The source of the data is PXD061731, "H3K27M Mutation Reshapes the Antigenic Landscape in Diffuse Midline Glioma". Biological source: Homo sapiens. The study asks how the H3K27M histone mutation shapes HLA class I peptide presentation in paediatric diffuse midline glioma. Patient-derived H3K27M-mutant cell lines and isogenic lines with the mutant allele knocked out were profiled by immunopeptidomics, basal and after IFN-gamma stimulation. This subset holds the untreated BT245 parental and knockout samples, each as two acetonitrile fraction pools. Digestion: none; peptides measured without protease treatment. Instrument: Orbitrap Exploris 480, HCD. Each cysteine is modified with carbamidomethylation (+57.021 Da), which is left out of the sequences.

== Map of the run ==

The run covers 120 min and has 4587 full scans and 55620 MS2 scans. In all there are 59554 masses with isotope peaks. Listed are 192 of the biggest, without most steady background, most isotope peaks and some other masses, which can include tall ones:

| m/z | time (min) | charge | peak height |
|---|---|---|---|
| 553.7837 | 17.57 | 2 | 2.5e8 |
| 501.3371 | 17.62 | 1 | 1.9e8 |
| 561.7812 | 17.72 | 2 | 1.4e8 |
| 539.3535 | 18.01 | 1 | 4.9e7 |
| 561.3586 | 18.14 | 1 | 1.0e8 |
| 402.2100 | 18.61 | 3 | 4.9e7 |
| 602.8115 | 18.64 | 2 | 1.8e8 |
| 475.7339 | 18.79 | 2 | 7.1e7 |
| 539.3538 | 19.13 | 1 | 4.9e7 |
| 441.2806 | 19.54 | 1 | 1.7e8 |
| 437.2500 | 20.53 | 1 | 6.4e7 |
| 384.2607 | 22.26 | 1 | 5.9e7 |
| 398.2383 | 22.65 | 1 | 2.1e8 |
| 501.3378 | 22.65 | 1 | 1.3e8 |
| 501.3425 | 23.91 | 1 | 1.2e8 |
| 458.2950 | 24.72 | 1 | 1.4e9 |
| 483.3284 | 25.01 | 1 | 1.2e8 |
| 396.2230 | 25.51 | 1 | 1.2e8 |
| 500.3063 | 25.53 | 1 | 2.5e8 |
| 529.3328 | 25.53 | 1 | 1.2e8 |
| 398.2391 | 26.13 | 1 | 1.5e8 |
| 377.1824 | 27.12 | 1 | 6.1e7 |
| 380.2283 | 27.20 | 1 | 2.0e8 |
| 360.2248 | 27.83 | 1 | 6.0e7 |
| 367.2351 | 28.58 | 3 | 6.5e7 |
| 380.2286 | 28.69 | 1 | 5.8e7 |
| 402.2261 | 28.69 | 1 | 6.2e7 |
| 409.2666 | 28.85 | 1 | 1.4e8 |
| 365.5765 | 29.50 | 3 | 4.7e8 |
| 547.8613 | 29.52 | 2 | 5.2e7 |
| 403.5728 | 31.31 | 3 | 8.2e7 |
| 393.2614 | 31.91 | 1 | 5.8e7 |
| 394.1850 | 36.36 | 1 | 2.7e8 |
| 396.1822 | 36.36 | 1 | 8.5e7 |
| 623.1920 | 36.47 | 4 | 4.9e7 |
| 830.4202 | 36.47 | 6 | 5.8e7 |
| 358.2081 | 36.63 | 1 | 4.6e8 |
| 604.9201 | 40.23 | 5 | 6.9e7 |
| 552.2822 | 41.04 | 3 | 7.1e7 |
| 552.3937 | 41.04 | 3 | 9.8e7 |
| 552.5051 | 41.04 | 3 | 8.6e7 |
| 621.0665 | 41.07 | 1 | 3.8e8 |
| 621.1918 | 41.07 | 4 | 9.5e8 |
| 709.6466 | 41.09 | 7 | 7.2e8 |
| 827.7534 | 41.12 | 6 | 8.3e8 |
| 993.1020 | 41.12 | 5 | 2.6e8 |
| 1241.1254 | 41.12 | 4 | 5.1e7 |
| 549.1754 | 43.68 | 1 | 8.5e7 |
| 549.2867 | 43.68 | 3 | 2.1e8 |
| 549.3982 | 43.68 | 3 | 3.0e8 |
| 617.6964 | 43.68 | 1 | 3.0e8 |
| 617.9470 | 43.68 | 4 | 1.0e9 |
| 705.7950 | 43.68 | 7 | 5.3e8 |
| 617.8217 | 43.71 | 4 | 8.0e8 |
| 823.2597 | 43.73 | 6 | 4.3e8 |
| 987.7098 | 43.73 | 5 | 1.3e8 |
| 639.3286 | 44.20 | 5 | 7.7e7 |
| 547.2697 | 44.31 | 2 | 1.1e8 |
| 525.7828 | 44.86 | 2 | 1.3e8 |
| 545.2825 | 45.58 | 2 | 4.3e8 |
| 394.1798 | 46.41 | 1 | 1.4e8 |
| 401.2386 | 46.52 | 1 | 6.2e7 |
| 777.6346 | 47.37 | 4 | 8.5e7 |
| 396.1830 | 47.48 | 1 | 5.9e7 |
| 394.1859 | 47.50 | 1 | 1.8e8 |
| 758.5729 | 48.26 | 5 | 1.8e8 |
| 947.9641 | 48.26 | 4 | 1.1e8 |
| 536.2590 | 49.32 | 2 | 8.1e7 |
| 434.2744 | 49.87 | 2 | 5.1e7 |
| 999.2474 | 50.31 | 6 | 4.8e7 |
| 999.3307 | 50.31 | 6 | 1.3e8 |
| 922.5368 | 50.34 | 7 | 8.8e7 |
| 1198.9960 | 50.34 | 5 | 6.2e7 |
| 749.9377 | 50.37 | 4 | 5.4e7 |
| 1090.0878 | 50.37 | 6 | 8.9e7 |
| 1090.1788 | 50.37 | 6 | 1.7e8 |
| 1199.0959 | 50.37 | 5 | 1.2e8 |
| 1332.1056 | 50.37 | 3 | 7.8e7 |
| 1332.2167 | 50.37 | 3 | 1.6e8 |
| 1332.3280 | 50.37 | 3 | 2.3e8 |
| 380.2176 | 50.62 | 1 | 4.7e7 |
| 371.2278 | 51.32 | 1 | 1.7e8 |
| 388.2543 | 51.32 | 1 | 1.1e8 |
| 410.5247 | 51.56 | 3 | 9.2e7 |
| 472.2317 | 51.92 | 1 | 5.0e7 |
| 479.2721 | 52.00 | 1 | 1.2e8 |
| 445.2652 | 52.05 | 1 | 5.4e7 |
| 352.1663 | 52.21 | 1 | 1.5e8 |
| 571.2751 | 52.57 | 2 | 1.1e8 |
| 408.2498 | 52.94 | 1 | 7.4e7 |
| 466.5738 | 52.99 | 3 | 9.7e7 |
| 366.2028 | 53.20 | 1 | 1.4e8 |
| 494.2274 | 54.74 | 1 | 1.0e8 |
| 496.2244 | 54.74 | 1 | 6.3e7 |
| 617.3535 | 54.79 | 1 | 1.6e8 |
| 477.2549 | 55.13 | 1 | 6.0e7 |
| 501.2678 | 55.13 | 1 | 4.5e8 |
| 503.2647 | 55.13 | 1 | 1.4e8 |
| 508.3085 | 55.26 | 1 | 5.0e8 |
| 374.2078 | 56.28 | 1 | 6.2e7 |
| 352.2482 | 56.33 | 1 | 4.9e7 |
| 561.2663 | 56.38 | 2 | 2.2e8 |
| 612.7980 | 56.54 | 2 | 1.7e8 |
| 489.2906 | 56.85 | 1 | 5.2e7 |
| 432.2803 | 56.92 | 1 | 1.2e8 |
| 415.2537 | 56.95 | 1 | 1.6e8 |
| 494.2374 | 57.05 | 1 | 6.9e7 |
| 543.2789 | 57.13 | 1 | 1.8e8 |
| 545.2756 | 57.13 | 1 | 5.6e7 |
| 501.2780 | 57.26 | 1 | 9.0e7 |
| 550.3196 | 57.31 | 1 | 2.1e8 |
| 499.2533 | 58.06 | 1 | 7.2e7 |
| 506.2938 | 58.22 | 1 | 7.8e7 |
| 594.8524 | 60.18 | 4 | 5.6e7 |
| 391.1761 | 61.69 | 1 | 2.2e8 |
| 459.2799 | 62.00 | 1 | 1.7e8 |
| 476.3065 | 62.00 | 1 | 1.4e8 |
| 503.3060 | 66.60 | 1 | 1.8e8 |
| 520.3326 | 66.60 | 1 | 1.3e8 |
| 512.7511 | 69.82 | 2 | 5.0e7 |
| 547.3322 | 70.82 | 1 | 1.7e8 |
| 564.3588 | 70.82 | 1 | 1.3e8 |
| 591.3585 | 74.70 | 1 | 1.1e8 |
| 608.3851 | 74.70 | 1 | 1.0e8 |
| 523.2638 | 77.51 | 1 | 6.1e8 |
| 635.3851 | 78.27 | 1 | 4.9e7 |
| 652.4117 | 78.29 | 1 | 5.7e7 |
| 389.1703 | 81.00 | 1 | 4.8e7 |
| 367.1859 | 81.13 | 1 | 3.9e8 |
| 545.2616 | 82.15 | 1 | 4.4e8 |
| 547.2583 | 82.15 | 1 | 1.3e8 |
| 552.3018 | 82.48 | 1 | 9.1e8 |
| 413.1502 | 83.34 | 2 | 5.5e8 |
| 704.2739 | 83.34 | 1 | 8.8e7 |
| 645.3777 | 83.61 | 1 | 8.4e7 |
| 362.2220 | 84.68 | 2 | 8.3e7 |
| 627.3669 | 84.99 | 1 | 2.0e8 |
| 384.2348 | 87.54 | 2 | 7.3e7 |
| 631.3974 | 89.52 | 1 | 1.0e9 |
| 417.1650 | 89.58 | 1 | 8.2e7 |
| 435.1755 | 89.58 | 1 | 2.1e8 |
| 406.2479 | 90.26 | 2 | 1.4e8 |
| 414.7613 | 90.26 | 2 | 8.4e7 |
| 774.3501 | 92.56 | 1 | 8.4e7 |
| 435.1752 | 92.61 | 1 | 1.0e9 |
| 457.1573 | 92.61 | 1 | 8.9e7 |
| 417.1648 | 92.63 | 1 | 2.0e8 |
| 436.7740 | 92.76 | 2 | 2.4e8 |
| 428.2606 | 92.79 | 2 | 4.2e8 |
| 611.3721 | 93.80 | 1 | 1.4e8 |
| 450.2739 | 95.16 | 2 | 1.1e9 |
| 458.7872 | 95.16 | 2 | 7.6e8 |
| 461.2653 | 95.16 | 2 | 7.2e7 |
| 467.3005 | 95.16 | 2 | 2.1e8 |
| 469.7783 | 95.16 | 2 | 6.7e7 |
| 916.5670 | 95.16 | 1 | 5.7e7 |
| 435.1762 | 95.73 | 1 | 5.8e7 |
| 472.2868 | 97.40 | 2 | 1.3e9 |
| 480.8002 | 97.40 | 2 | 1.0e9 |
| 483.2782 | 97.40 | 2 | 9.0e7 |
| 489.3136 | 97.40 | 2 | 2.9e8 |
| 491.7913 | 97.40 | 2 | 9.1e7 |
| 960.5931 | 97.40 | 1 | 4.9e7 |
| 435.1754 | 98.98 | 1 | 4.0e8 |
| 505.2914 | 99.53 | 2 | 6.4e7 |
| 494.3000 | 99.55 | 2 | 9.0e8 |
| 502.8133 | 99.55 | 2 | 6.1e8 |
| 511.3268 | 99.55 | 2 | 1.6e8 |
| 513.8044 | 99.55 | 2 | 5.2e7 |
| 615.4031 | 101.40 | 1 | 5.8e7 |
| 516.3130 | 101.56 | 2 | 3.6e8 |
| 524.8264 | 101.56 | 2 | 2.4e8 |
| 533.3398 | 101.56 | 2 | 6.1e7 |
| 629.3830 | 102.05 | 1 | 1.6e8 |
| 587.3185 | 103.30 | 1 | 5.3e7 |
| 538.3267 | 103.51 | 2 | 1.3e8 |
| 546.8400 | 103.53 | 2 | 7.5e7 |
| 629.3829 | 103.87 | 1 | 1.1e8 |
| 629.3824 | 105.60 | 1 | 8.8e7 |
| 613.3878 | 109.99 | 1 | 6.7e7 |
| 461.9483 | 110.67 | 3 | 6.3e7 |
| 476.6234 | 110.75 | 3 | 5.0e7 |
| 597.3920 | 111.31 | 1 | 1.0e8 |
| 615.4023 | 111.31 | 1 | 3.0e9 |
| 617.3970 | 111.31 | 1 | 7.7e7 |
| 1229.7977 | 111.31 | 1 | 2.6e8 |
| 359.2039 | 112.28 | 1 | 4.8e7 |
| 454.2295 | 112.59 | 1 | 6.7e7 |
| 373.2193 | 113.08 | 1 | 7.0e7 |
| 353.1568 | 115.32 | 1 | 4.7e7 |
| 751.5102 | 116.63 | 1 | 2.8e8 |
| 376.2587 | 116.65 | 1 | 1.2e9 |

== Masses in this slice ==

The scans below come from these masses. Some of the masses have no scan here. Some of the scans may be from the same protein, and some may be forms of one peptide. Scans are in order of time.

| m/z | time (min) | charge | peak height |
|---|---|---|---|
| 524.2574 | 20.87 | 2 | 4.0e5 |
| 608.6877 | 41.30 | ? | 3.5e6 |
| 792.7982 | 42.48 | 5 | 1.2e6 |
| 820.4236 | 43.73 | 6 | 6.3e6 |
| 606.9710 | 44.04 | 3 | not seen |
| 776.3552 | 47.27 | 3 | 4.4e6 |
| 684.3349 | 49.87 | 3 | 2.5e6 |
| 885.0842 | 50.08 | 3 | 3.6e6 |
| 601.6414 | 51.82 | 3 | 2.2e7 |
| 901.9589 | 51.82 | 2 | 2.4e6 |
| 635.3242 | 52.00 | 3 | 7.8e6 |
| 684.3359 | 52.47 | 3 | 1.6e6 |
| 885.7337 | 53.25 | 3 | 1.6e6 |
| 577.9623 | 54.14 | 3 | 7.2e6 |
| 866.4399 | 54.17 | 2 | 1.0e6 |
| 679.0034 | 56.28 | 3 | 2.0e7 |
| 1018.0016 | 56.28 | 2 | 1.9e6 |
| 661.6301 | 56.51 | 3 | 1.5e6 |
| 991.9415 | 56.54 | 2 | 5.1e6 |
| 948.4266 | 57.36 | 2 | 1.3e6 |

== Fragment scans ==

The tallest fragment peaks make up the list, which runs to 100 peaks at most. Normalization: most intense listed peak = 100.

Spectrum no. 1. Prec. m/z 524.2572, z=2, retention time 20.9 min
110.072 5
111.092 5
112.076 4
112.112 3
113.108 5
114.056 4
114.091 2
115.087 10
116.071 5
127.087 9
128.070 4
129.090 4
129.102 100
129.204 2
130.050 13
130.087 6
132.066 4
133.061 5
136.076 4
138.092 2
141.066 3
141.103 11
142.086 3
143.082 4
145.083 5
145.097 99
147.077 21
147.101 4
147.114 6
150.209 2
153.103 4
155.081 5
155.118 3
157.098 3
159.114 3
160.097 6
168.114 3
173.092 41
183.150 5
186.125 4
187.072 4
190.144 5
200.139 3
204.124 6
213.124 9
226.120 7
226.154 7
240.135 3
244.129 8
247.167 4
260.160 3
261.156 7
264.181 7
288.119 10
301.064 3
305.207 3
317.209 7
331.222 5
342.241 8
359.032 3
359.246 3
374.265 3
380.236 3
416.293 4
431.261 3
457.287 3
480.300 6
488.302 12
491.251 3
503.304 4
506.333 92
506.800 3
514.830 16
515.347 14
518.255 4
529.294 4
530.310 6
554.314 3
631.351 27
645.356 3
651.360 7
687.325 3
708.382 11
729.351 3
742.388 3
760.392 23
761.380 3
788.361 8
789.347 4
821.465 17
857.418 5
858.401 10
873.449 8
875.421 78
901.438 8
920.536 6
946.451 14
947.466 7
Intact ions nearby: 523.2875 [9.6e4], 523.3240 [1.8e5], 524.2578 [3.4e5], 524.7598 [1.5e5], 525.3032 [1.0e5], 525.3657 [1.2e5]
Peak assignments: 147.08 y1, 260.16 y2, 530.31 y4, 631.35 y5, 760.39 y6, 875.42 y7, 946.45 y8, 173.09 b2, 288.12 b3, 788.36 b7, 901.44 b8, 130.05 y1-NH3, 742.39 y6-H2O, 857.42 y7-H2O, 858.40 y7-NH3, 155.08 b2-H2O, 145.10 a2, 873.45 a8
Likeliest peptide: TADETRNLQ [0.99]
Source protein: CD44 antigen (CD44, P16070)

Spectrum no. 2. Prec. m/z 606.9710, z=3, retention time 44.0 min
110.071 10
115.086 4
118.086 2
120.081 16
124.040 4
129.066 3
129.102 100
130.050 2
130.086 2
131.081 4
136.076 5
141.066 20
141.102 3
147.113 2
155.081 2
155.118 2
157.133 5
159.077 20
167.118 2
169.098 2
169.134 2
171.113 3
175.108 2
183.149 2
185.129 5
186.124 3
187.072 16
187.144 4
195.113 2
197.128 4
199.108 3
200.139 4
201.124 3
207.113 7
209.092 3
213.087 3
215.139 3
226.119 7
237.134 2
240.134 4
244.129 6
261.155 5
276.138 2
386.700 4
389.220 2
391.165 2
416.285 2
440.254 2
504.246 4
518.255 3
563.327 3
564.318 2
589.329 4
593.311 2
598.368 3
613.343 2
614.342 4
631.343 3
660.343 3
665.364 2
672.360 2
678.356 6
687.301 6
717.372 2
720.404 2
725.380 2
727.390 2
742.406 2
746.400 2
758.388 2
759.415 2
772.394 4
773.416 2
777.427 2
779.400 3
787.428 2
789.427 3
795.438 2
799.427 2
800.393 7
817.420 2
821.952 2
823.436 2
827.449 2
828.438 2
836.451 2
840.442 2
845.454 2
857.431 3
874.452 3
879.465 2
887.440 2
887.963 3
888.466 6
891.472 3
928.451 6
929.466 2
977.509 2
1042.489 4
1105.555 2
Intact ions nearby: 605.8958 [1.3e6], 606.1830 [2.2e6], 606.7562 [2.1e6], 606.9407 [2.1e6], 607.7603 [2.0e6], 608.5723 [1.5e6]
Peak assignments: 118.09 y1, 175.11 y2, 416.29 y4, 563.33 y5, 678.36 y6, 777.43 y7, 891.47 y8, 874.45 y15 2+, 187.07 b2, 687.30 b6, 800.39 b7, 928.45 b8, 1042.49 b9, 660.34 y6-H2O, 759.42 y7-H2O, 159.08 a2, 772.39 a7
Likeliest peptide: ADETRNLQNVDM[Oxidation]KIGV [0.99]
Source protein: CD44 antigen (CD44, P16070)

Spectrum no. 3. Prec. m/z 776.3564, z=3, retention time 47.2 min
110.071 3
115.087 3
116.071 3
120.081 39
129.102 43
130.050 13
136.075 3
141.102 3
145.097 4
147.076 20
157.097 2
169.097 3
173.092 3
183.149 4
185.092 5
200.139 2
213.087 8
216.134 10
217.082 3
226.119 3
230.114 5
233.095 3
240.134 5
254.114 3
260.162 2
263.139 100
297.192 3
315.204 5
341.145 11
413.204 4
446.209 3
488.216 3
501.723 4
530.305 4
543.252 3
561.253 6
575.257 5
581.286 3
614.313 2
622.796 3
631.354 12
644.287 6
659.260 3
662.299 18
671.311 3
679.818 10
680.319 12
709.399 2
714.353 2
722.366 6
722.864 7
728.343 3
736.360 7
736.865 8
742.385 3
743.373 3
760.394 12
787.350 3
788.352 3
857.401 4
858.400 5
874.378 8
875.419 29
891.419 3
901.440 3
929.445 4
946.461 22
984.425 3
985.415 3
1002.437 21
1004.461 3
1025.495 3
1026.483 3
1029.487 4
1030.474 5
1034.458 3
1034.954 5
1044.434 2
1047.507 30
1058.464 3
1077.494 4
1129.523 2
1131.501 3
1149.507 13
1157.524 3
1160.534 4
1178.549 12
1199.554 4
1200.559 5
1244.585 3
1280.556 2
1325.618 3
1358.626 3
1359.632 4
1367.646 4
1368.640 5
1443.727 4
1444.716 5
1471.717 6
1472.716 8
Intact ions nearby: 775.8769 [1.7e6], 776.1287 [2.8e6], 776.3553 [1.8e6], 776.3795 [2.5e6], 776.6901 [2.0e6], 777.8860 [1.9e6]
Relative to scan 1, this peptide measures about 1279.55 Da heavier. Shared peaks include scan 1's y1, y2, y4, y5, y6, y7 and y8.
Peak assignments: 147.08 y1, 260.16 y2, 530.31 y4, 631.35 y5, 760.39 y6, 875.42 y7, 946.46 y8, 1047.51 y9, 1178.55 y10, 1325.62 y11, 173.09 b3 2+, 561.25 b5, 662.30 b6, 874.38 b8, 1002.44 b9, 501.72 b9 2+, 1149.51 b10, 575.26 b10 2+, 1280.56 b11, 1034.46 b18 2+, 130.05 y1-NH3, 742.39 y6-H2O, 743.37 y6-NH3, 858.40 y7-NH3, 1030.47 y9-NH3, 1160.53 y10-H2O, 240.13 b2-H2O, 644.29 b6-H2O, 984.43 b9-H2O, 985.42 b9-NH3, 1131.50 b10-H2O, 185.09 int(PD-CO), 213.09 int(PD), 217.08 int(ES), 233.10 int(MT), 341.15 int(PDQ), 488.22 int(PDQF), 120.08 immonium F, 1034.95 b18 2+ M+1
Likeliest peptide: KESSETPDQFMTADETRNLQ [0.99]
Source protein: CD44 antigen (CD44, P16070)

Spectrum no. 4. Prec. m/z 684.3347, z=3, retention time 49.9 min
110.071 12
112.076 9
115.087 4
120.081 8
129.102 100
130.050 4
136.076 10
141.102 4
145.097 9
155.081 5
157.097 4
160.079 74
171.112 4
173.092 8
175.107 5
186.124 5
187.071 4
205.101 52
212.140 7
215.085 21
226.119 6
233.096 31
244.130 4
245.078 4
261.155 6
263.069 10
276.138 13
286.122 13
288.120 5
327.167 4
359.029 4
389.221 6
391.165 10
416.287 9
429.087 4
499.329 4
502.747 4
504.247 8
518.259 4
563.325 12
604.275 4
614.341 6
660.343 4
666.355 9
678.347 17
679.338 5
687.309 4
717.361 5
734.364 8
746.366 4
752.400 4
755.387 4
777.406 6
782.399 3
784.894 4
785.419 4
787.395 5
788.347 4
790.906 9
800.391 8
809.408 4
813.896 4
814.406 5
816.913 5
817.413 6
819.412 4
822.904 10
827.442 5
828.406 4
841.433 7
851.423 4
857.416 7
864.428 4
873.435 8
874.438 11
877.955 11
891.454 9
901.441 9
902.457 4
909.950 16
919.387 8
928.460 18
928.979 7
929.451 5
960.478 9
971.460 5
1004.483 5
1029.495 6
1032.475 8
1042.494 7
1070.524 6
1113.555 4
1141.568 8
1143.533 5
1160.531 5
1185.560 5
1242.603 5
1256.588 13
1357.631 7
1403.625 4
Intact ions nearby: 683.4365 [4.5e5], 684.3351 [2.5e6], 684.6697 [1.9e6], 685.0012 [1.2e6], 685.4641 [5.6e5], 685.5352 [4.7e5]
Compared with scan 2, this peptide measures about 232.09 Da heavier. The peaks in common include scan 2's y2, y4, y5, y6, y8 and y15 2+. Shifted by that mass: scan 2's b6 to 919.39 (b8 here), b7 to 1032.48 (b9 here), b8 to 1160.53 (b10 here).
Peak assignments: 175.11 y2, 416.29 y4, 563.33 y5, 678.35 y6, 777.41 y7, 891.45 y8, 752.40 y13 2+, 816.91 y14 2+, 874.44 y15 2+, 909.95 y16 2+, 960.48 y17 2+, 233.10 b2, 919.39 b8, 1032.48 b9, 1160.53 b10, 157.10 y2-H2O, 660.34 y6-H2O, 873.44 y8-H2O, 877.96 y16-CH4SO 2+, 901.44 y16-NH3 2+, 215.09 b2-H2O, 286.12 b3-H2O, 1256.59 b11-H2O, 205.10 a2, 276.14 a3, 1004.48 a9, 288.12 int(TAD), 389.22 int(M[Oxidation]KI), 391.17 int(DM[Oxidation]K), 504.25 int(DM[Oxidation]KI), 817.41 y14 2+ M+1
Likeliest peptide: MTADETRNLQNVDM[Oxidation]KIGV [0.99]
Source protein: CD44 antigen (CD44, P16070)

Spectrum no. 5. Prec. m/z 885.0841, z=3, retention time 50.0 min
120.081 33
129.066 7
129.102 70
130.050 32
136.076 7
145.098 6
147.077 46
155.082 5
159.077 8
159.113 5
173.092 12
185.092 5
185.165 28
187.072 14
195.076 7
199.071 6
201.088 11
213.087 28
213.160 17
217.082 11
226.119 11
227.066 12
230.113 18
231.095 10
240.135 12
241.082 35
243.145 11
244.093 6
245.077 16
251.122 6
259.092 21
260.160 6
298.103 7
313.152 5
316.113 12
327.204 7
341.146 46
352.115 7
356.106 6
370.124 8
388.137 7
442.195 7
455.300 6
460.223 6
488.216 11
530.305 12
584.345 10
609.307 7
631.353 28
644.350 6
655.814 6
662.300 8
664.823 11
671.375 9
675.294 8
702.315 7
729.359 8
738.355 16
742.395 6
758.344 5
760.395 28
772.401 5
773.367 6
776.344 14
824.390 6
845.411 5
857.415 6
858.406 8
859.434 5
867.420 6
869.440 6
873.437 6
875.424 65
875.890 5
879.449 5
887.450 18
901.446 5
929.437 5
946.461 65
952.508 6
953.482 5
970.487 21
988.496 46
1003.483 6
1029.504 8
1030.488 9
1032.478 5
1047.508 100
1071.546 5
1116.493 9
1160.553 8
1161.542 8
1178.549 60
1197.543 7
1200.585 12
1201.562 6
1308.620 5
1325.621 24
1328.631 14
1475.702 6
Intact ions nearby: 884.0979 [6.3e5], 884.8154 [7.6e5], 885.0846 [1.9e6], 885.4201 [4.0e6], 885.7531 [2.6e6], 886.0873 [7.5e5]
Relative to scan 3, the neutral mass is about 326.18 Da heavier. Recurring here: that scan's y4, y5, y6, y7, y8, y9, y10 and y11. Moved by the same mass, divided by the ion's charge: scan 3's b5 to 887.45 (b8 here), b6 to 988.50 (b9 here), b8 to 1200.59 (b11 here), b9 to 1328.63 (b12 here), b9 2+ to 664.82 (b12 2+ here).
Peak assignments: 147.08 y1, 260.16 y2, 530.31 y4, 631.35 y5, 760.40 y6, 875.42 y7, 946.46 y8, 1047.51 y9, 1178.55 y10, 1325.62 y11, 213.16 b2, 327.20 b3, 455.30 b4, 584.35 b5, 671.38 b6, 887.45 b8, 988.50 b9, 1200.59 b11, 1328.63 b12, 664.82 b12 2+, 1475.70 b13, 738.36 b13 2+, 1197.54 b21 2+, 129.07 y1-H2O, 130.05 y1-NH3, 857.42 y7-H2O, 858.41 y7-NH3, 929.44 y8-NH3, 1029.50 y9-H2O, 1030.49 y9-NH3, 776.34 y13-NH3 2+, 869.44 b8-H2O, 970.49 b9-H2O, 655.81 b12-H2O 2+, 729.36 b13-H2O 2+, 185.17 a2, 145.10 int(TA-CO), 155.08 int(TA-H2O), 159.08 int(AD-CO), 173.09 int(TA), 185.09 int(PD-CO), 187.07 int(AD), 199.07 int(ES-H2O), 213.09 int(PD), 217.08 int(ES), 227.07 int(DE-H2O), 243.15 int(NK), 244.09 int(DQ), 245.08 int(DE), 298.10 int(ADE-H2O), 316.11 int(ADE), 341.15 int(PDQ), 442.20 int(TPDQ), 488.22 int(PDQF), 120.08 immonium F
Likeliest peptide: LVNKESSETPDQFMTADETRNLQ [0.99]
Source protein: CD44 antigen (CD44, P16070)

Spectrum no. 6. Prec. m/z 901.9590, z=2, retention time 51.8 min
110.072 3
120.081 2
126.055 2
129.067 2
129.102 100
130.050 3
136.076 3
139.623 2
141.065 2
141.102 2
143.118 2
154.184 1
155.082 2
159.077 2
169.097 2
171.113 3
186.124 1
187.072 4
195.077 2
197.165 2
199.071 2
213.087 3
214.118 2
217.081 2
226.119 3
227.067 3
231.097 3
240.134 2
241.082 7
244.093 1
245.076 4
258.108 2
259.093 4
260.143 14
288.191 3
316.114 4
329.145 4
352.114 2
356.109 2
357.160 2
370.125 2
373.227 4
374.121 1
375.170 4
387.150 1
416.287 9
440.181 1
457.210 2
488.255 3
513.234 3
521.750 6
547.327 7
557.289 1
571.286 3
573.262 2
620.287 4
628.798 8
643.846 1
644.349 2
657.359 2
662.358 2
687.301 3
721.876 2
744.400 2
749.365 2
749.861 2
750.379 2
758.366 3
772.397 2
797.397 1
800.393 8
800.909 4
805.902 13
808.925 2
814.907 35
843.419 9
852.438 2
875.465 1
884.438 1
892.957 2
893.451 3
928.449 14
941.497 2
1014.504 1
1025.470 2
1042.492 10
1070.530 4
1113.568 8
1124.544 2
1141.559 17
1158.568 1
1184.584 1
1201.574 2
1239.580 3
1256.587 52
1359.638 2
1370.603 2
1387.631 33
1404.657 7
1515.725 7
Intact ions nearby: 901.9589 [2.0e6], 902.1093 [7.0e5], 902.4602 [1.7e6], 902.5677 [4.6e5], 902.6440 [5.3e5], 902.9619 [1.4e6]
Against scan 2, the neutral mass is about 15.99 Da lighter. Recurring here: that scan's b2, b6, b7, b8, b9 and y4. Moved by the same mass: that scan's y5 to 547.33, y6 to 662.36, y8 to 875.47.
Peak assignments: 288.19 y3, 416.29 y4, 547.33 y5, 662.36 y6, 875.47 y8, 744.40 y13 2+, 808.93 y14 2+, 187.07 b2, 316.11 b3, 573.26 b5, 687.30 b6, 800.39 b7, 928.45 b8, 1042.49 b9, 521.75 b9 2+, 1141.56 b10, 571.29 b10 2+, 1256.59 b11, 628.80 b11 2+, 1387.63 b12, 1515.73 b13, 758.37 b13 2+, 814.91 b14 2+, 843.42 b15 2+, 644.35 y6-H2O, 1025.47 b9-NH3, 513.23 b9-NH3 2+, 1124.54 b10-NH3, 620.29 b11-NH3 2+, 1370.60 b12-NH3, 749.37 b13-H2O 2+, 805.90 b14-H2O 2+, 159.08 a2, 772.40 a7, 1014.50 a9, 1113.57 a10, 1359.64 a12, 892.96 precursor-H2O 2+, 893.45 precursor-NH3 2+, 143.12 int(IG-CO), 171.11 int(IG), 186.12 int(NV-CO), 213.09 int(ET-H2O), 214.12 int(NV), 217.08 int(DE-CO), 227.07 int(DE-H2O), 231.10 int(ET), 245.08 int(DE), 260.14 int(MK), 329.15 int(NVD), 373.23 int(MKI), 375.17 int(DMK), 488.26 int(DMKI), 749.86 b13-H2O 2+ M+1
Likeliest peptide: ADETRNLQNVDMKIGV [0.99]
Source protein: CD44 antigen (CD44, P16070)

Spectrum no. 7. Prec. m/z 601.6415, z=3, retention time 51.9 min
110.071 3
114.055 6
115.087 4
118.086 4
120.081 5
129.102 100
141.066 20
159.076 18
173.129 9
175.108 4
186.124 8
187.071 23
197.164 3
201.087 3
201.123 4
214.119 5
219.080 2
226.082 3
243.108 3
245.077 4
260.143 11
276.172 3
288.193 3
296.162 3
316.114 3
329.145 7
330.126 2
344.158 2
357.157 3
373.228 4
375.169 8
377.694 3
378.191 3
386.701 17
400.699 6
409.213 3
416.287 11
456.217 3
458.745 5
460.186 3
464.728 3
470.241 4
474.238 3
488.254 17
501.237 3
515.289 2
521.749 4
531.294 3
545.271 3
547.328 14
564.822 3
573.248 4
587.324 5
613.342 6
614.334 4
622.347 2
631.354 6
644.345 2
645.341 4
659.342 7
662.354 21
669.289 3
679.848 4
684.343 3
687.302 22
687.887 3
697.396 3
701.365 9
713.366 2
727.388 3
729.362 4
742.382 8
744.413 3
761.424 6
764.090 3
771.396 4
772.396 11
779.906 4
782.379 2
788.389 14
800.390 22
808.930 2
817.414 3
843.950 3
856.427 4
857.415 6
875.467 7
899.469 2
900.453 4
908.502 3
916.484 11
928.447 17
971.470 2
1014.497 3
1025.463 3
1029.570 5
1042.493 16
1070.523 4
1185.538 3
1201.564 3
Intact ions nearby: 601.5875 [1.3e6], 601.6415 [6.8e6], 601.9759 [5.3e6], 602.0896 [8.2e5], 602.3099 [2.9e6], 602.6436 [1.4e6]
The same neutral mass as scan 6, in a different charge state and at about the same time. The peaks in common include that scan's b9, b9 2+, y3, y4, y5, y6, y8 and y14 2+.
Peak assignments: 118.09 y1, 175.11 y2, 288.19 y3, 416.29 y4, 547.33 y5, 662.35 y6, 761.42 y7, 875.47 y8, 808.93 y14 2+, 187.07 b2, 316.11 b3, 687.30 b6, 344.16 b6 2+, 800.39 b7, 400.70 b7 2+, 928.45 b8, 464.73 b8 2+, 1042.49 b9, 521.75 b9 2+, 644.35 y6-H2O, 669.29 b6-H2O, 782.38 b7-H2O, 456.22 b8-NH3 2+, 1025.46 b9-NH3, 159.08 a2, 772.40 a7, 900.45 a8, 1014.50 a9, 329.15 int(NVD), 373.23 int(MKI), 375.17 int(DMK), 460.19 int(NVDM), 474.24 int(VDMK), 488.25 int(DMKI)
Likeliest peptide: ADETRNLQNVDMKIGV [0.99]
Source protein: CD44 antigen (CD44, P16070)

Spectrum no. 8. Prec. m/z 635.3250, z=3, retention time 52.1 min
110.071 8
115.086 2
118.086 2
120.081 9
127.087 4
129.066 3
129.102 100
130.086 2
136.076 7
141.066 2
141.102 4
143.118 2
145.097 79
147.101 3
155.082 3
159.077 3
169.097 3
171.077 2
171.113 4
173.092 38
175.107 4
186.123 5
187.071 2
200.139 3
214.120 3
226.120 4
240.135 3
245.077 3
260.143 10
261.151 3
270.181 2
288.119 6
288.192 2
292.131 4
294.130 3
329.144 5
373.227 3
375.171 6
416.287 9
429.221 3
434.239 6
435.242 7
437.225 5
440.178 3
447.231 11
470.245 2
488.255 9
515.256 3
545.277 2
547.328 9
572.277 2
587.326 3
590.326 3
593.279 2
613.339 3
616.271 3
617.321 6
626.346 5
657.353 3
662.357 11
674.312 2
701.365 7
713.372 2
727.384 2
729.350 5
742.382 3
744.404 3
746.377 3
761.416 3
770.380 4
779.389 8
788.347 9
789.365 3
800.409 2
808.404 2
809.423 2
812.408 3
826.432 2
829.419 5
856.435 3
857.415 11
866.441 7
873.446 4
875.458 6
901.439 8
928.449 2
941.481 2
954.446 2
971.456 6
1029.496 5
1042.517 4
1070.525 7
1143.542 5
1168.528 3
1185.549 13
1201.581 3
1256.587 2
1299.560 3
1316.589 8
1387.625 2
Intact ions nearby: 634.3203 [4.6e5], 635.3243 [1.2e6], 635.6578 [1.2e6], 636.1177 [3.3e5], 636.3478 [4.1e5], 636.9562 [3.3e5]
Compared with scan 6, the neutral mass is about 101.05 Da heavier. Shared peaks include that scan's y3, y4, y5, y6, y8 and y13 2+. Moved by the same mass: scan 6's b2 to 288.12 (b3 here), b5 to 674.31 (b6 here), b6 to 788.35 (b7 here), b7 to 901.44 (b8 here), b8 to 1029.50 (b9 here).
Peak assignments: 118.09 y1, 175.11 y2, 288.19 y3, 416.29 y4, 547.33 y5, 662.36 y6, 761.42 y7, 875.46 y8, 744.40 y13 2+, 866.44 y15 2+, 173.09 b2, 288.12 b3, 674.31 b6, 788.35 b7, 901.44 b8, 1029.50 b9, 515.26 b9 2+, 1143.54 b10, 572.28 b10 2+, 270.18 y3-H2O, 800.41 y14-NH3 2+, 155.08 b2-H2O, 329.14 b6-NH3 2+, 856.44 b15-H2O 2+, 145.10 a2, 873.45 a8, 373.23 int(MKI), 375.17 int(DMK), 488.26 int(DMKI)
Likeliest peptide: TADETRNLQNVDMKIGV [0.99]
Source protein: CD44 antigen (CD44, P16070)

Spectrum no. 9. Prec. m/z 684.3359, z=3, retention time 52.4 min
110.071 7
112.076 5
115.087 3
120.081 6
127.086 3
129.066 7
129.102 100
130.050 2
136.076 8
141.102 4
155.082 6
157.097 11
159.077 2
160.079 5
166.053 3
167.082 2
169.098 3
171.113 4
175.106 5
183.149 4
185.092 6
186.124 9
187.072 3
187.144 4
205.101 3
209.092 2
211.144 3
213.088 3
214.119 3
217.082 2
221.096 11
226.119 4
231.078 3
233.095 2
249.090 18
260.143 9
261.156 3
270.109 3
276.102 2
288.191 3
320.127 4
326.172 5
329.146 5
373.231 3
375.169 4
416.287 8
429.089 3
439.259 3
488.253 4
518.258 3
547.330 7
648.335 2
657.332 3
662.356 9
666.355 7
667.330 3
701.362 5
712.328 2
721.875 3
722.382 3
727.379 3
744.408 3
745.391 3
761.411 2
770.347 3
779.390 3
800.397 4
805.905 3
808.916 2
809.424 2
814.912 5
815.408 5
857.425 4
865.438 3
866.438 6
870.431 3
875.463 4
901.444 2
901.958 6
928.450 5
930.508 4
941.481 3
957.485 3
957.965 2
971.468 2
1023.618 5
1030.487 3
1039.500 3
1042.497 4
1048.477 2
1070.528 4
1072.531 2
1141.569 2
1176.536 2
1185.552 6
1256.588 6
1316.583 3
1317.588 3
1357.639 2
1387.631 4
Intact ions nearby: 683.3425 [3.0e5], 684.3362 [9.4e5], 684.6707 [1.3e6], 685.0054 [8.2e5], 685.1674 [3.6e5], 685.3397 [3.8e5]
Relative to scan 8, this peptide measures about 147.03 Da heavier. Recurring here: scan 8's y3, y4, y5, y6, y7, y8, y13 2+ and y15 2+. Shifted by that mass: scan 8's b2 to 320.13 (b3 here), b8 to 1048.48 (b9 here), b9 to 1176.54 (b10 here).
Peak assignments: 175.11 y2, 288.19 y3, 416.29 y4, 547.33 y5, 662.36 y6, 761.41 y7, 875.46 y8, 744.41 y13 2+, 808.92 y14 2+, 866.44 y15 2+, 901.96 y16 2+, 249.09 b2, 320.13 b3, 1048.48 b9, 1176.54 b10, 157.10 y2-H2O, 800.40 y14-NH3 2+, 857.43 y15-H2O 2+, 185.09 b2-CH4SO, 231.08 b2-H2O, 221.10 a2, 329.15 int(NVD), 375.17 int(DMK), 488.25 int(DMKI), 809.42 y14 2+ M+1
Likeliest peptide: M[Oxidation]TADETRNLQNVDMKIGV [0.99]
Source protein: CD44 antigen (CD44, P16070)

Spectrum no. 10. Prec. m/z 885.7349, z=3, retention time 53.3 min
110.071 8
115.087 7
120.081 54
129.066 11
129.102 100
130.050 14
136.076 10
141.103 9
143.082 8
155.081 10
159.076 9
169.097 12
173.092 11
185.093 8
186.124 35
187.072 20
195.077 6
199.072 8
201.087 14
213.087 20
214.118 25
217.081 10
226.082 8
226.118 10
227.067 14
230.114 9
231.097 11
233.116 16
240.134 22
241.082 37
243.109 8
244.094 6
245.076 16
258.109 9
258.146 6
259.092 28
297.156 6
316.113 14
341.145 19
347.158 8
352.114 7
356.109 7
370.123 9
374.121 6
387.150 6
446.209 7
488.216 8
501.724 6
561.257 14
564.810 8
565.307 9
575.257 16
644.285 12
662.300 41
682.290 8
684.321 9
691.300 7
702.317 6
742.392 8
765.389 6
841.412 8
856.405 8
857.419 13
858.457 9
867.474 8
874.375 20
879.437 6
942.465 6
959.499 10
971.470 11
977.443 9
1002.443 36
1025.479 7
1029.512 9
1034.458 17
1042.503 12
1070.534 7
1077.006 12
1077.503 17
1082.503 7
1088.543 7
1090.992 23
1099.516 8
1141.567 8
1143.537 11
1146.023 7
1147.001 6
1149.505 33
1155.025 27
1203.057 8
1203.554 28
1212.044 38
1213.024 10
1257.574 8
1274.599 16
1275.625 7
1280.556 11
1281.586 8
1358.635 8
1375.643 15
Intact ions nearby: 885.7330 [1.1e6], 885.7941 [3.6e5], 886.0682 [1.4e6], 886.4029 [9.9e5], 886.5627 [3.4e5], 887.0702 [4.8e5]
Relative to scan 3, the neutral mass is about 328.14 Da heavier. Shared peaks include scan 3's b6, b8, b9, b9 2+, b10, b10 2+, b11 and b18 2+. Shifted by that mass: scan 3's y4 to 858.46 (y7 here), y5 to 959.50 (y8 here), y6 to 1088.54 (y9 here), y7 to 1203.55 (y10 here), y8 to 1274.60 (y11 here).
Peak assignments: 233.12 y2, 347.16 y3, 858.46 y7, 959.50 y8, 1088.54 y9, 1203.55 y10, 1274.60 y11, 1375.64 y12, 258.15 b2, 173.09 b3 2+, 561.26 b5, 662.30 b6, 874.38 b8, 1002.44 b9, 501.72 b9 2+, 1149.51 b10, 575.26 b10 2+, 1280.56 b11, 691.30 b12 2+, 977.44 b17 2+, 1034.46 b18 2+, 1090.99 b19 2+, 1155.03 b20 2+, 1212.04 b21 2+, 684.32 y6-H2O, 841.41 y7-NH3, 942.47 y8-NH3, 1070.53 y9-H2O, 1257.57 y11-NH3, 1358.64 y12-NH3, 1147.00 y20-H2O 2+, 240.13 b2-H2O, 644.29 b6-H2O, 682.29 b12-H2O 2+, 1146.02 b20-H2O 2+, 1203.06 b21-H2O 2+, 159.08 int(AD-CO), 185.09 int(PD-CO), 186.12 int(NV-CO), 187.07 int(AD), 199.07 int(ES-H2O), 213.09 int(PD), 214.12 int(NV), 217.08 int(ES), 227.07 int(DE-H2O), 231.10 int(ET), 243.11 int(QN), 244.09 int(DQ), 245.08 int(DE), 316.11 int(ADE), 341.15 int(PDQ), 488.22 int(PDQF), 120.08 immonium F
Likeliest peptide: KESSETPDQFMTADETRNLQNVD [0.99]
Source protein: CD44 antigen (CD44, P16070)

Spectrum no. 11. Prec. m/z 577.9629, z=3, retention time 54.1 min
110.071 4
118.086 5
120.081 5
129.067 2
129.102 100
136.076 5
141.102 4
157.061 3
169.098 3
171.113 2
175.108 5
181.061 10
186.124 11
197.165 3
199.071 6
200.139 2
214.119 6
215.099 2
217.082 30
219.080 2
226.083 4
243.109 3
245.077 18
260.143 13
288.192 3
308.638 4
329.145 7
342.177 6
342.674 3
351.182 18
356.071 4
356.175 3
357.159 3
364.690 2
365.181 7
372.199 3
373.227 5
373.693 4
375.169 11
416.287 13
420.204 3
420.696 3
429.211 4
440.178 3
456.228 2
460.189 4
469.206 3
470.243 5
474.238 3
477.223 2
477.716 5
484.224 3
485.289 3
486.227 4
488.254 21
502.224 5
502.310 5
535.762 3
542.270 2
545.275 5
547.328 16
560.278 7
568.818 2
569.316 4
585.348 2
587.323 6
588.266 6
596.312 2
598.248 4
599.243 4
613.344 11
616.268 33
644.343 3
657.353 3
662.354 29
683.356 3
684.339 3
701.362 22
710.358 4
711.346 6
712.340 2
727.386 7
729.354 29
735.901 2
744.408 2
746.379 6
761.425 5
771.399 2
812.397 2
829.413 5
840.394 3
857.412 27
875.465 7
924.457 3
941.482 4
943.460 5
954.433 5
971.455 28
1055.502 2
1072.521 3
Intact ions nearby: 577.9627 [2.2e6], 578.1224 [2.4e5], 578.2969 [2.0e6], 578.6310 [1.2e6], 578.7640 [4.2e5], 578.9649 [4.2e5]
Against scan 7, the neutral mass is about 71.04 Da lighter. The peaks in common include scan 7's y1, y2, y3, y4, y5, y6, y7 and y8. Shifted by that mass, divided by the ion's charge: that scan's b3 to 245.08 (b2 here), b6 to 616.27 (b5 here), b6 2+ to 308.64 (b5 2+ here), b7 to 729.35 (b6 here), b7 2+ to 365.18 (b6 2+ here).
Peak assignments: 118.09 y1, 175.11 y2, 288.19 y3, 416.29 y4, 547.33 y5, 662.35 y6, 761.43 y7, 875.47 y8, 744.41 y13 2+, 245.08 b2, 502.22 b4, 616.27 b5, 308.64 b5 2+, 729.35 b6, 365.18 b6 2+, 857.41 b7, 429.21 b7 2+, 971.46 b8, 486.23 b8 2+, 535.76 b9 2+, 644.34 y6-H2O, 599.24 b5-NH3, 711.35 b6-H2O, 356.18 b6-H2O 2+, 420.20 b7-H2O 2+, 420.70 b7-NH3 2+, 954.43 b8-NH3, 477.22 b8-H2O 2+, 477.72 b8-NH3 2+, 217.08 a2, 701.36 a6, 829.41 a7, 943.46 a8, 171.11 int(IG), 186.12 int(NV-CO), 214.12 int(NV), 243.11 int(QN), 260.14 int(MK), 329.15 int(NVD), 342.18 int(QNV), 372.20 int(TRN), 373.23 int(MKI), 375.17 int(DMK), 460.19 int(NVDM), 474.24 int(VDMK), 488.25 int(DMKI)
Likeliest peptide: DETRNLQNVDMKIGV [0.99]
Source protein: CD44 antigen (CD44, P16070)

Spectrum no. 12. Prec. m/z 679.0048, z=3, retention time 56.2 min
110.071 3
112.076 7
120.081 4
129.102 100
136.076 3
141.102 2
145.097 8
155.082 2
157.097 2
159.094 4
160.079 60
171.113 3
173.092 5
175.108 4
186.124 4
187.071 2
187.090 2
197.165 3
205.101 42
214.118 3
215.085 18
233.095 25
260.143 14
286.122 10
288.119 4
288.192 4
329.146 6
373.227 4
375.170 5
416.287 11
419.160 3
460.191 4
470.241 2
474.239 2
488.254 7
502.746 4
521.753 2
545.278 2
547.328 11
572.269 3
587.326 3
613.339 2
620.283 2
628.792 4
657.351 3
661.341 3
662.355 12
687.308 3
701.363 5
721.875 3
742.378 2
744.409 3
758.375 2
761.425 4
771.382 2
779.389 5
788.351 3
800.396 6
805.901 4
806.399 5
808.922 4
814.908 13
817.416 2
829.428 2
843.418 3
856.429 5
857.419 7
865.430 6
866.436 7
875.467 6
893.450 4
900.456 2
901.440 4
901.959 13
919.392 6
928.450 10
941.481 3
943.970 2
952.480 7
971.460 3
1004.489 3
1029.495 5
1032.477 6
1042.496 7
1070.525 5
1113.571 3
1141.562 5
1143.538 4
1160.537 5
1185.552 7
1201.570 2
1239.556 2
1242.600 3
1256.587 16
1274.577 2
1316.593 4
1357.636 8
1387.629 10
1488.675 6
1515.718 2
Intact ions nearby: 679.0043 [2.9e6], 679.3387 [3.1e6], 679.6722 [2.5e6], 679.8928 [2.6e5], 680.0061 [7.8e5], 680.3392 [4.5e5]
Compared with scan 4, this peptide measures about 15.99 Da lighter. The peaks in common include that scan's b2, b8, b9, b10, y2 and y4. Shifted by that mass, divided by the ion's charge: that scan's y5 to 547.33, y6 to 662.36, y7 to 761.43, y8 to 875.47, y13 2+ to 744.41.
Peak assignments: 175.11 y2, 288.19 y3, 416.29 y4, 547.33 y5, 662.36 y6, 761.43 y7, 875.47 y8, 744.41 y13 2+, 808.92 y14 2+, 866.44 y15 2+, 901.96 y16 2+, 952.48 y17 2+, 233.10 b2, 419.16 b4, 919.39 b8, 1032.48 b9, 1160.54 b10, 1274.58 b11, 1488.68 b13, 157.10 y2-H2O, 893.45 y16-NH3 2+, 943.97 y17-NH3 2+, 215.09 b2-H2O, 286.12 b3-H2O, 628.79 b11-H2O 2+, 205.10 a2, 1004.49 a9, 288.12 int(TAD), 329.15 int(NVD), 373.23 int(MKI), 375.17 int(DMK), 474.24 int(VDMK), 488.25 int(DMKI)
Likeliest peptide: MTADETRNLQNVDMKIGV [0.99]
Source protein: CD44 antigen (CD44, P16070)

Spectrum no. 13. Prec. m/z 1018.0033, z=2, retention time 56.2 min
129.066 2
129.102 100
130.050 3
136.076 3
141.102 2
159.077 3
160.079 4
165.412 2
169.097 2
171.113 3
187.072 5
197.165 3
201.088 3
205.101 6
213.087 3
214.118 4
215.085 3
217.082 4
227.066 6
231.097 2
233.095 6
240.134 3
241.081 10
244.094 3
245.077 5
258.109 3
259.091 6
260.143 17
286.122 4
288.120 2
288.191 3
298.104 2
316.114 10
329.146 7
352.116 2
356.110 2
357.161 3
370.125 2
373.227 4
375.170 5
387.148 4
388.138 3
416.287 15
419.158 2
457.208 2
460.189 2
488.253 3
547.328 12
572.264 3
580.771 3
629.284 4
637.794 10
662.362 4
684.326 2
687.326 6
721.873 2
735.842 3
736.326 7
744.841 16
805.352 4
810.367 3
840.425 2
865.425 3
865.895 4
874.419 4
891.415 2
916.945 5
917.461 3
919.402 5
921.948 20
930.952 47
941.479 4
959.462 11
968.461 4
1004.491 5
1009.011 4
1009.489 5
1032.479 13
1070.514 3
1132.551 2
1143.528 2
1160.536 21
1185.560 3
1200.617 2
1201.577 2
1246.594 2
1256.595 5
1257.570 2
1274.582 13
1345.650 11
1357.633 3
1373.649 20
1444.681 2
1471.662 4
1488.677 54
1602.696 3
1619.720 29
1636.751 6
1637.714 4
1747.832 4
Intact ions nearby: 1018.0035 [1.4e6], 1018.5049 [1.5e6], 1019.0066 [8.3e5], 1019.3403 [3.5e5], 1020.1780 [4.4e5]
Same neutral mass as scan 12, at another charge and at about the same time. The peaks in common include scan 12's b9, b10, b11, b13, y3, y4, y5 and y6.
Peak assignments: 288.19 y3, 416.29 y4, 547.33 y5, 662.36 y6, 233.10 b2, 419.16 b4, 805.35 b7, 919.40 b8, 1032.48 b9, 1160.54 b10, 580.77 b10 2+, 1274.58 b11, 637.79 b11 2+, 1373.65 b12, 687.33 b12 2+, 1488.68 b13, 744.84 b13 2+, 1619.72 b14, 810.37 b14 2+, 930.95 b16 2+, 959.46 b17 2+, 215.09 b2-H2O, 286.12 b3-H2O, 572.26 b10-NH3 2+, 629.28 b11-NH3 2+, 1471.66 b13-NH3, 735.84 b13-H2O 2+, 736.33 b13-NH3 2+, 1602.70 b14-NH3, 865.90 b15-NH3 2+, 921.95 b16-H2O 2+, 205.10 a2, 1246.59 a11, 1345.65 a12, 1009.49 precursor-NH3 2+, 159.08 int(AD-CO), 171.11 int(IG), 187.07 int(AD), 213.09 int(ET-H2O), 214.12 int(NV), 217.08 int(DE-CO), 227.07 int(DE-H2O), 231.10 int(ET), 245.08 int(DE), 260.14 int(MK), 288.12 int(TAD), 298.10 int(ADE-H2O), 316.11 int(ADE), 329.15 int(NVD), 373.23 int(MKI), 375.17 int(DMK), 457.21 int(QNVD), 460.19 int(NVDM), 488.25 int(DMKI)
Likeliest peptide: MTADETRNLQNVDMKIGV [0.99]
Source protein: CD44 antigen (CD44, P16070)

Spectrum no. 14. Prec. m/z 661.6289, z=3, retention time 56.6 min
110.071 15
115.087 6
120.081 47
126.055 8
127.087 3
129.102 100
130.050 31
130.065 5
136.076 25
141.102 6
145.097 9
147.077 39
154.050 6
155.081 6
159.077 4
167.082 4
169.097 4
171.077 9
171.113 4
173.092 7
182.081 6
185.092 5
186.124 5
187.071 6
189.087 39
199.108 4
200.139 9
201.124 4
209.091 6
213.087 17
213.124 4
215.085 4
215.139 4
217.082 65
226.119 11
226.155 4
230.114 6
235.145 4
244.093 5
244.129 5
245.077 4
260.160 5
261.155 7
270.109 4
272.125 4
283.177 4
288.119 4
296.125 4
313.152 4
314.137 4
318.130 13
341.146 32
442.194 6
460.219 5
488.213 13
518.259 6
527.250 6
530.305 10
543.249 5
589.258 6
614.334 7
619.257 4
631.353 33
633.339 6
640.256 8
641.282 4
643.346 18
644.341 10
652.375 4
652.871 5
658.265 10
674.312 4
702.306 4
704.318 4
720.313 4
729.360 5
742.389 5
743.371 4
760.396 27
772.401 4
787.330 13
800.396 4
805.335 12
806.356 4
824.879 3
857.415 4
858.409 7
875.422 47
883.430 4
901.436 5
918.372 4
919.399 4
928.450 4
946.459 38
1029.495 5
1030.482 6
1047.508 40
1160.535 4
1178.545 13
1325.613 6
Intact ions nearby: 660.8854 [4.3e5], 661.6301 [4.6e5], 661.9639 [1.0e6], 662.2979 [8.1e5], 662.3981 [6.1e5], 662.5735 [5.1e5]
Compared with scan 3, the neutral mass is about 344.18 Da lighter. The peaks in common include that scan's y4, y5, y6, y7, y8, y9, y10 and y11. Moved by the same mass: scan 3's b9 to 658.27 (b6 here), b10 to 805.34 (b7 here).
Peak assignments: 147.08 y1, 260.16 y2, 530.31 y4, 631.35 y5, 760.40 y6, 875.42 y7, 946.46 y8, 1047.51 y9, 1178.55 y10, 1325.61 y11, 217.08 b2, 318.13 b3, 658.27 b6, 805.34 b7, 130.05 y1-NH3, 742.39 y6-H2O, 743.37 y6-NH3, 857.42 y7-H2O, 928.45 y8-H2O, 1029.50 y9-H2O, 1030.48 y9-NH3, 1160.54 y10-H2O, 640.26 b6-H2O, 787.33 b7-H2O, 918.37 b8-H2O, 189.09 a2, 145.10 int(TA-CO), 155.08 int(TA-H2O), 159.08 int(AD-CO), 171.11 int(TP-CO), 173.09 int(TA), 185.09 int(PD-CO), 187.07 int(AD), 199.11 int(TP), 213.09 int(PD), 244.09 int(DQ), 245.08 int(DE), 270.11 int(TAD-H2O), 288.12 int(TAD), 296.13 int(TPD-H2O), 314.14 int(TPD), 341.15 int(PDQ), 442.19 int(TPDQ), 488.21 int(PDQF), 619.26 int(PDQFM), 120.08 immonium F
Likeliest peptide: SETPDQFMTADETRNLQ [0.99]
Source protein: CD44 antigen (CD44, P16070)

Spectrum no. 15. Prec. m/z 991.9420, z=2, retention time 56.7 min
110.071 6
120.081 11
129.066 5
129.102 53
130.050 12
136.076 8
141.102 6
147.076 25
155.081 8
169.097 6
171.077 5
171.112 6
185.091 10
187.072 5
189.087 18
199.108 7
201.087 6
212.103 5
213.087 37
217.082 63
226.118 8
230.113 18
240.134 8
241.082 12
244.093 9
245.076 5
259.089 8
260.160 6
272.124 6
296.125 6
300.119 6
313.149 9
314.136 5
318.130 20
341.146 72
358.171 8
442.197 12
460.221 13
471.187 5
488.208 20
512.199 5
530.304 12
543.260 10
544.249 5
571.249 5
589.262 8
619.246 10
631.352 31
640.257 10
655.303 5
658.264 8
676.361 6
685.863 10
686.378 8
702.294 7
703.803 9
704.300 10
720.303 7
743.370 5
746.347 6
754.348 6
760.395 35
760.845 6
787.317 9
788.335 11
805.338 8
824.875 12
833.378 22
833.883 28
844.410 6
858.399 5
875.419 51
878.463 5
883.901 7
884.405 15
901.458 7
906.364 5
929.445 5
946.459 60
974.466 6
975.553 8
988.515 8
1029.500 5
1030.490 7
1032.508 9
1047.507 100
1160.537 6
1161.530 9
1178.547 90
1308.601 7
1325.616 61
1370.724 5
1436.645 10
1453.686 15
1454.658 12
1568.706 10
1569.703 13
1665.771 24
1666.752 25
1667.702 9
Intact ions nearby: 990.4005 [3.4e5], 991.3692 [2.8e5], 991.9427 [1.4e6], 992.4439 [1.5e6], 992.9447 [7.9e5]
Same neutral mass as scan 14, in a different charge state and at about the same time. Shared peaks include scan 14's y4, y5, y6, y7, y8, y9, y10 and y11.
Peak assignments: 147.08 y1, 260.16 y2, 530.30 y4, 631.35 y5, 760.40 y6, 875.42 y7, 946.46 y8, 1047.51 y9, 1178.55 y10, 1325.62 y11, 1453.69 y12, 1568.71 y13, 833.38 y14 2+, 883.90 y15 2+, 217.08 b2, 318.13 b3, 658.26 b6, 805.34 b7, 129.07 y1-H2O, 130.05 y1-NH3, 743.37 y6-NH3, 858.40 y7-NH3, 1029.50 y9-H2O, 1030.49 y9-NH3, 1160.54 y10-H2O, 1161.53 y10-NH3, 1436.65 y12-NH3, 824.88 y14-NH3 2+, 300.12 b3-H2O, 512.20 b5-H2O, 640.26 b6-H2O, 189.09 a2, 171.11 int(TP-CO), 185.09 int(PD-CO), 187.07 int(AD), 199.11 int(TP), 213.09 int(PD), 244.09 int(DQ), 245.08 int(DE), 296.13 int(TPD-H2O), 314.14 int(TPD), 341.15 int(PDQ), 720.30 int(PDQFMT), 120.08 immonium F, 833.88 y14 2+ M+1, 1569.70 y13 M+1
Likeliest peptide: SETPDQFMTADETRNLQ [0.99]
Source protein: CD44 antigen (CD44, P16070)

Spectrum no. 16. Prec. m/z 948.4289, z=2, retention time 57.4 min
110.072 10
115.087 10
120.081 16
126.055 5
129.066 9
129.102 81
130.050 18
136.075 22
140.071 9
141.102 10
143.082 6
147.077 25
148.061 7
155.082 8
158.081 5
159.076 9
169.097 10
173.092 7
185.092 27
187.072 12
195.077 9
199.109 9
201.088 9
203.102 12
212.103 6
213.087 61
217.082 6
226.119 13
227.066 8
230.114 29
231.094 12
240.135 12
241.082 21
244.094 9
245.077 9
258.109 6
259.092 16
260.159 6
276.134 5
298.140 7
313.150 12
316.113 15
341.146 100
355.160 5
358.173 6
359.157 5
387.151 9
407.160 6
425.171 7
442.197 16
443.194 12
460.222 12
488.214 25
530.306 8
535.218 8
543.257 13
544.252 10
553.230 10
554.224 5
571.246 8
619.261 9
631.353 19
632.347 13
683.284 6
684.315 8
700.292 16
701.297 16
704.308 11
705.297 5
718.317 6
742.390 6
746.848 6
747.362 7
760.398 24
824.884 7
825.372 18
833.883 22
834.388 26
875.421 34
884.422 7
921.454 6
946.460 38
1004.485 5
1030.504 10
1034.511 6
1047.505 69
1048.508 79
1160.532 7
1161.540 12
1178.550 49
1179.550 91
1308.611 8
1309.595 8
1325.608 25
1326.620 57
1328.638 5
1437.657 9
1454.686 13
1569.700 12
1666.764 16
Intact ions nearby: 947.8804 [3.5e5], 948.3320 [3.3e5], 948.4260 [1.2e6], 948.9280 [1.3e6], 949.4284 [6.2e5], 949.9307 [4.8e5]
Compared with scan 14, this peptide measures about 87.02 Da lighter. Recurring here: that scan's y4, y5, y6, y7, y8, y9, y10 and y11. Shifted by that mass: scan 14's b6 to 571.25 (b5 here).
Peak assignments: 147.08 y1, 260.16 y2, 530.31 y4, 631.35 y5, 760.40 y6, 875.42 y7, 946.46 y8, 1047.51 y9, 1178.55 y10, 1325.61 y11, 231.09 b2, 571.25 b5, 129.07 y1-H2O, 130.05 y1-NH3, 742.39 y6-H2O, 1160.53 y10-H2O, 1161.54 y10-NH3, 1308.61 y11-NH3, 213.09 b2-H2O, 425.17 b4-H2O, 553.23 b5-H2O, 700.29 b6-H2O, 203.10 a2, 316.11 int(ADE), 341.15 int(PDQ), 442.20 int(TPDQ), 488.21 int(PDQF), 120.08 immonium F, 1048.51 y9 M+1
Likeliest peptide: ETPDQFMTADETRNLQ [0.99]
Source protein: CD44 antigen (CD44, P16070)

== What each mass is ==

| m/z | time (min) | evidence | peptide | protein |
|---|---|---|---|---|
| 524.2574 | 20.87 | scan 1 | TADETRNLQ | CD44 |
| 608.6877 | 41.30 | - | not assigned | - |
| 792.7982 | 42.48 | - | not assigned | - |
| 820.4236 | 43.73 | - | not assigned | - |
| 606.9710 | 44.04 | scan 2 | ADETRNLQNVDM[Oxidation]KIGV | CD44 |
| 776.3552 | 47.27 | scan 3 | KESSETPDQFMTADETRNLQ | CD44 |
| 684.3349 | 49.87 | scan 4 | MTADETRNLQNVDM[Oxidation]KIGV | CD44 |
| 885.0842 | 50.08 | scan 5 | LVNKESSETPDQFMTADETRNLQ | CD44 |
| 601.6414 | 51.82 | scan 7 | ADETRNLQNVDMKIGV | CD44 |
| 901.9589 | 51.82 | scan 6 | ADETRNLQNVDMKIGV | CD44 |
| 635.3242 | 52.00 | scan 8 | TADETRNLQNVDMKIGV | CD44 |
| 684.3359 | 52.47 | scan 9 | M[Oxidation]TADETRNLQNVDMKIGV | CD44 |
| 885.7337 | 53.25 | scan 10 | KESSETPDQFMTADETRNLQNVD | CD44 |
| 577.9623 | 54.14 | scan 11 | DETRNLQNVDMKIGV | CD44 |
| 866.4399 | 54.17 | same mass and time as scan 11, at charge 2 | DETRNLQNVDMKIGV | CD44 |
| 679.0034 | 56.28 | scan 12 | MTADETRNLQNVDMKIGV | CD44 |
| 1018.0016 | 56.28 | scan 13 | MTADETRNLQNVDMKIGV | CD44 |
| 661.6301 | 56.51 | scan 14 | SETPDQFMTADETRNLQ | CD44 |
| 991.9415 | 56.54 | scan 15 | SETPDQFMTADETRNLQ | CD44 |
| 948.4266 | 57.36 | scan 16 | ETPDQFMTADETRNLQ | CD44 |

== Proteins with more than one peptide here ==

- Scans 1, 2, 3, 4, 5, 6, 7, 8, 9, 10, 11, 12, 13, 14, 15 and 16: 10 peptides of CD44 antigen (CD44, P16070). These scans cover residues 712-742 of its 742 residues.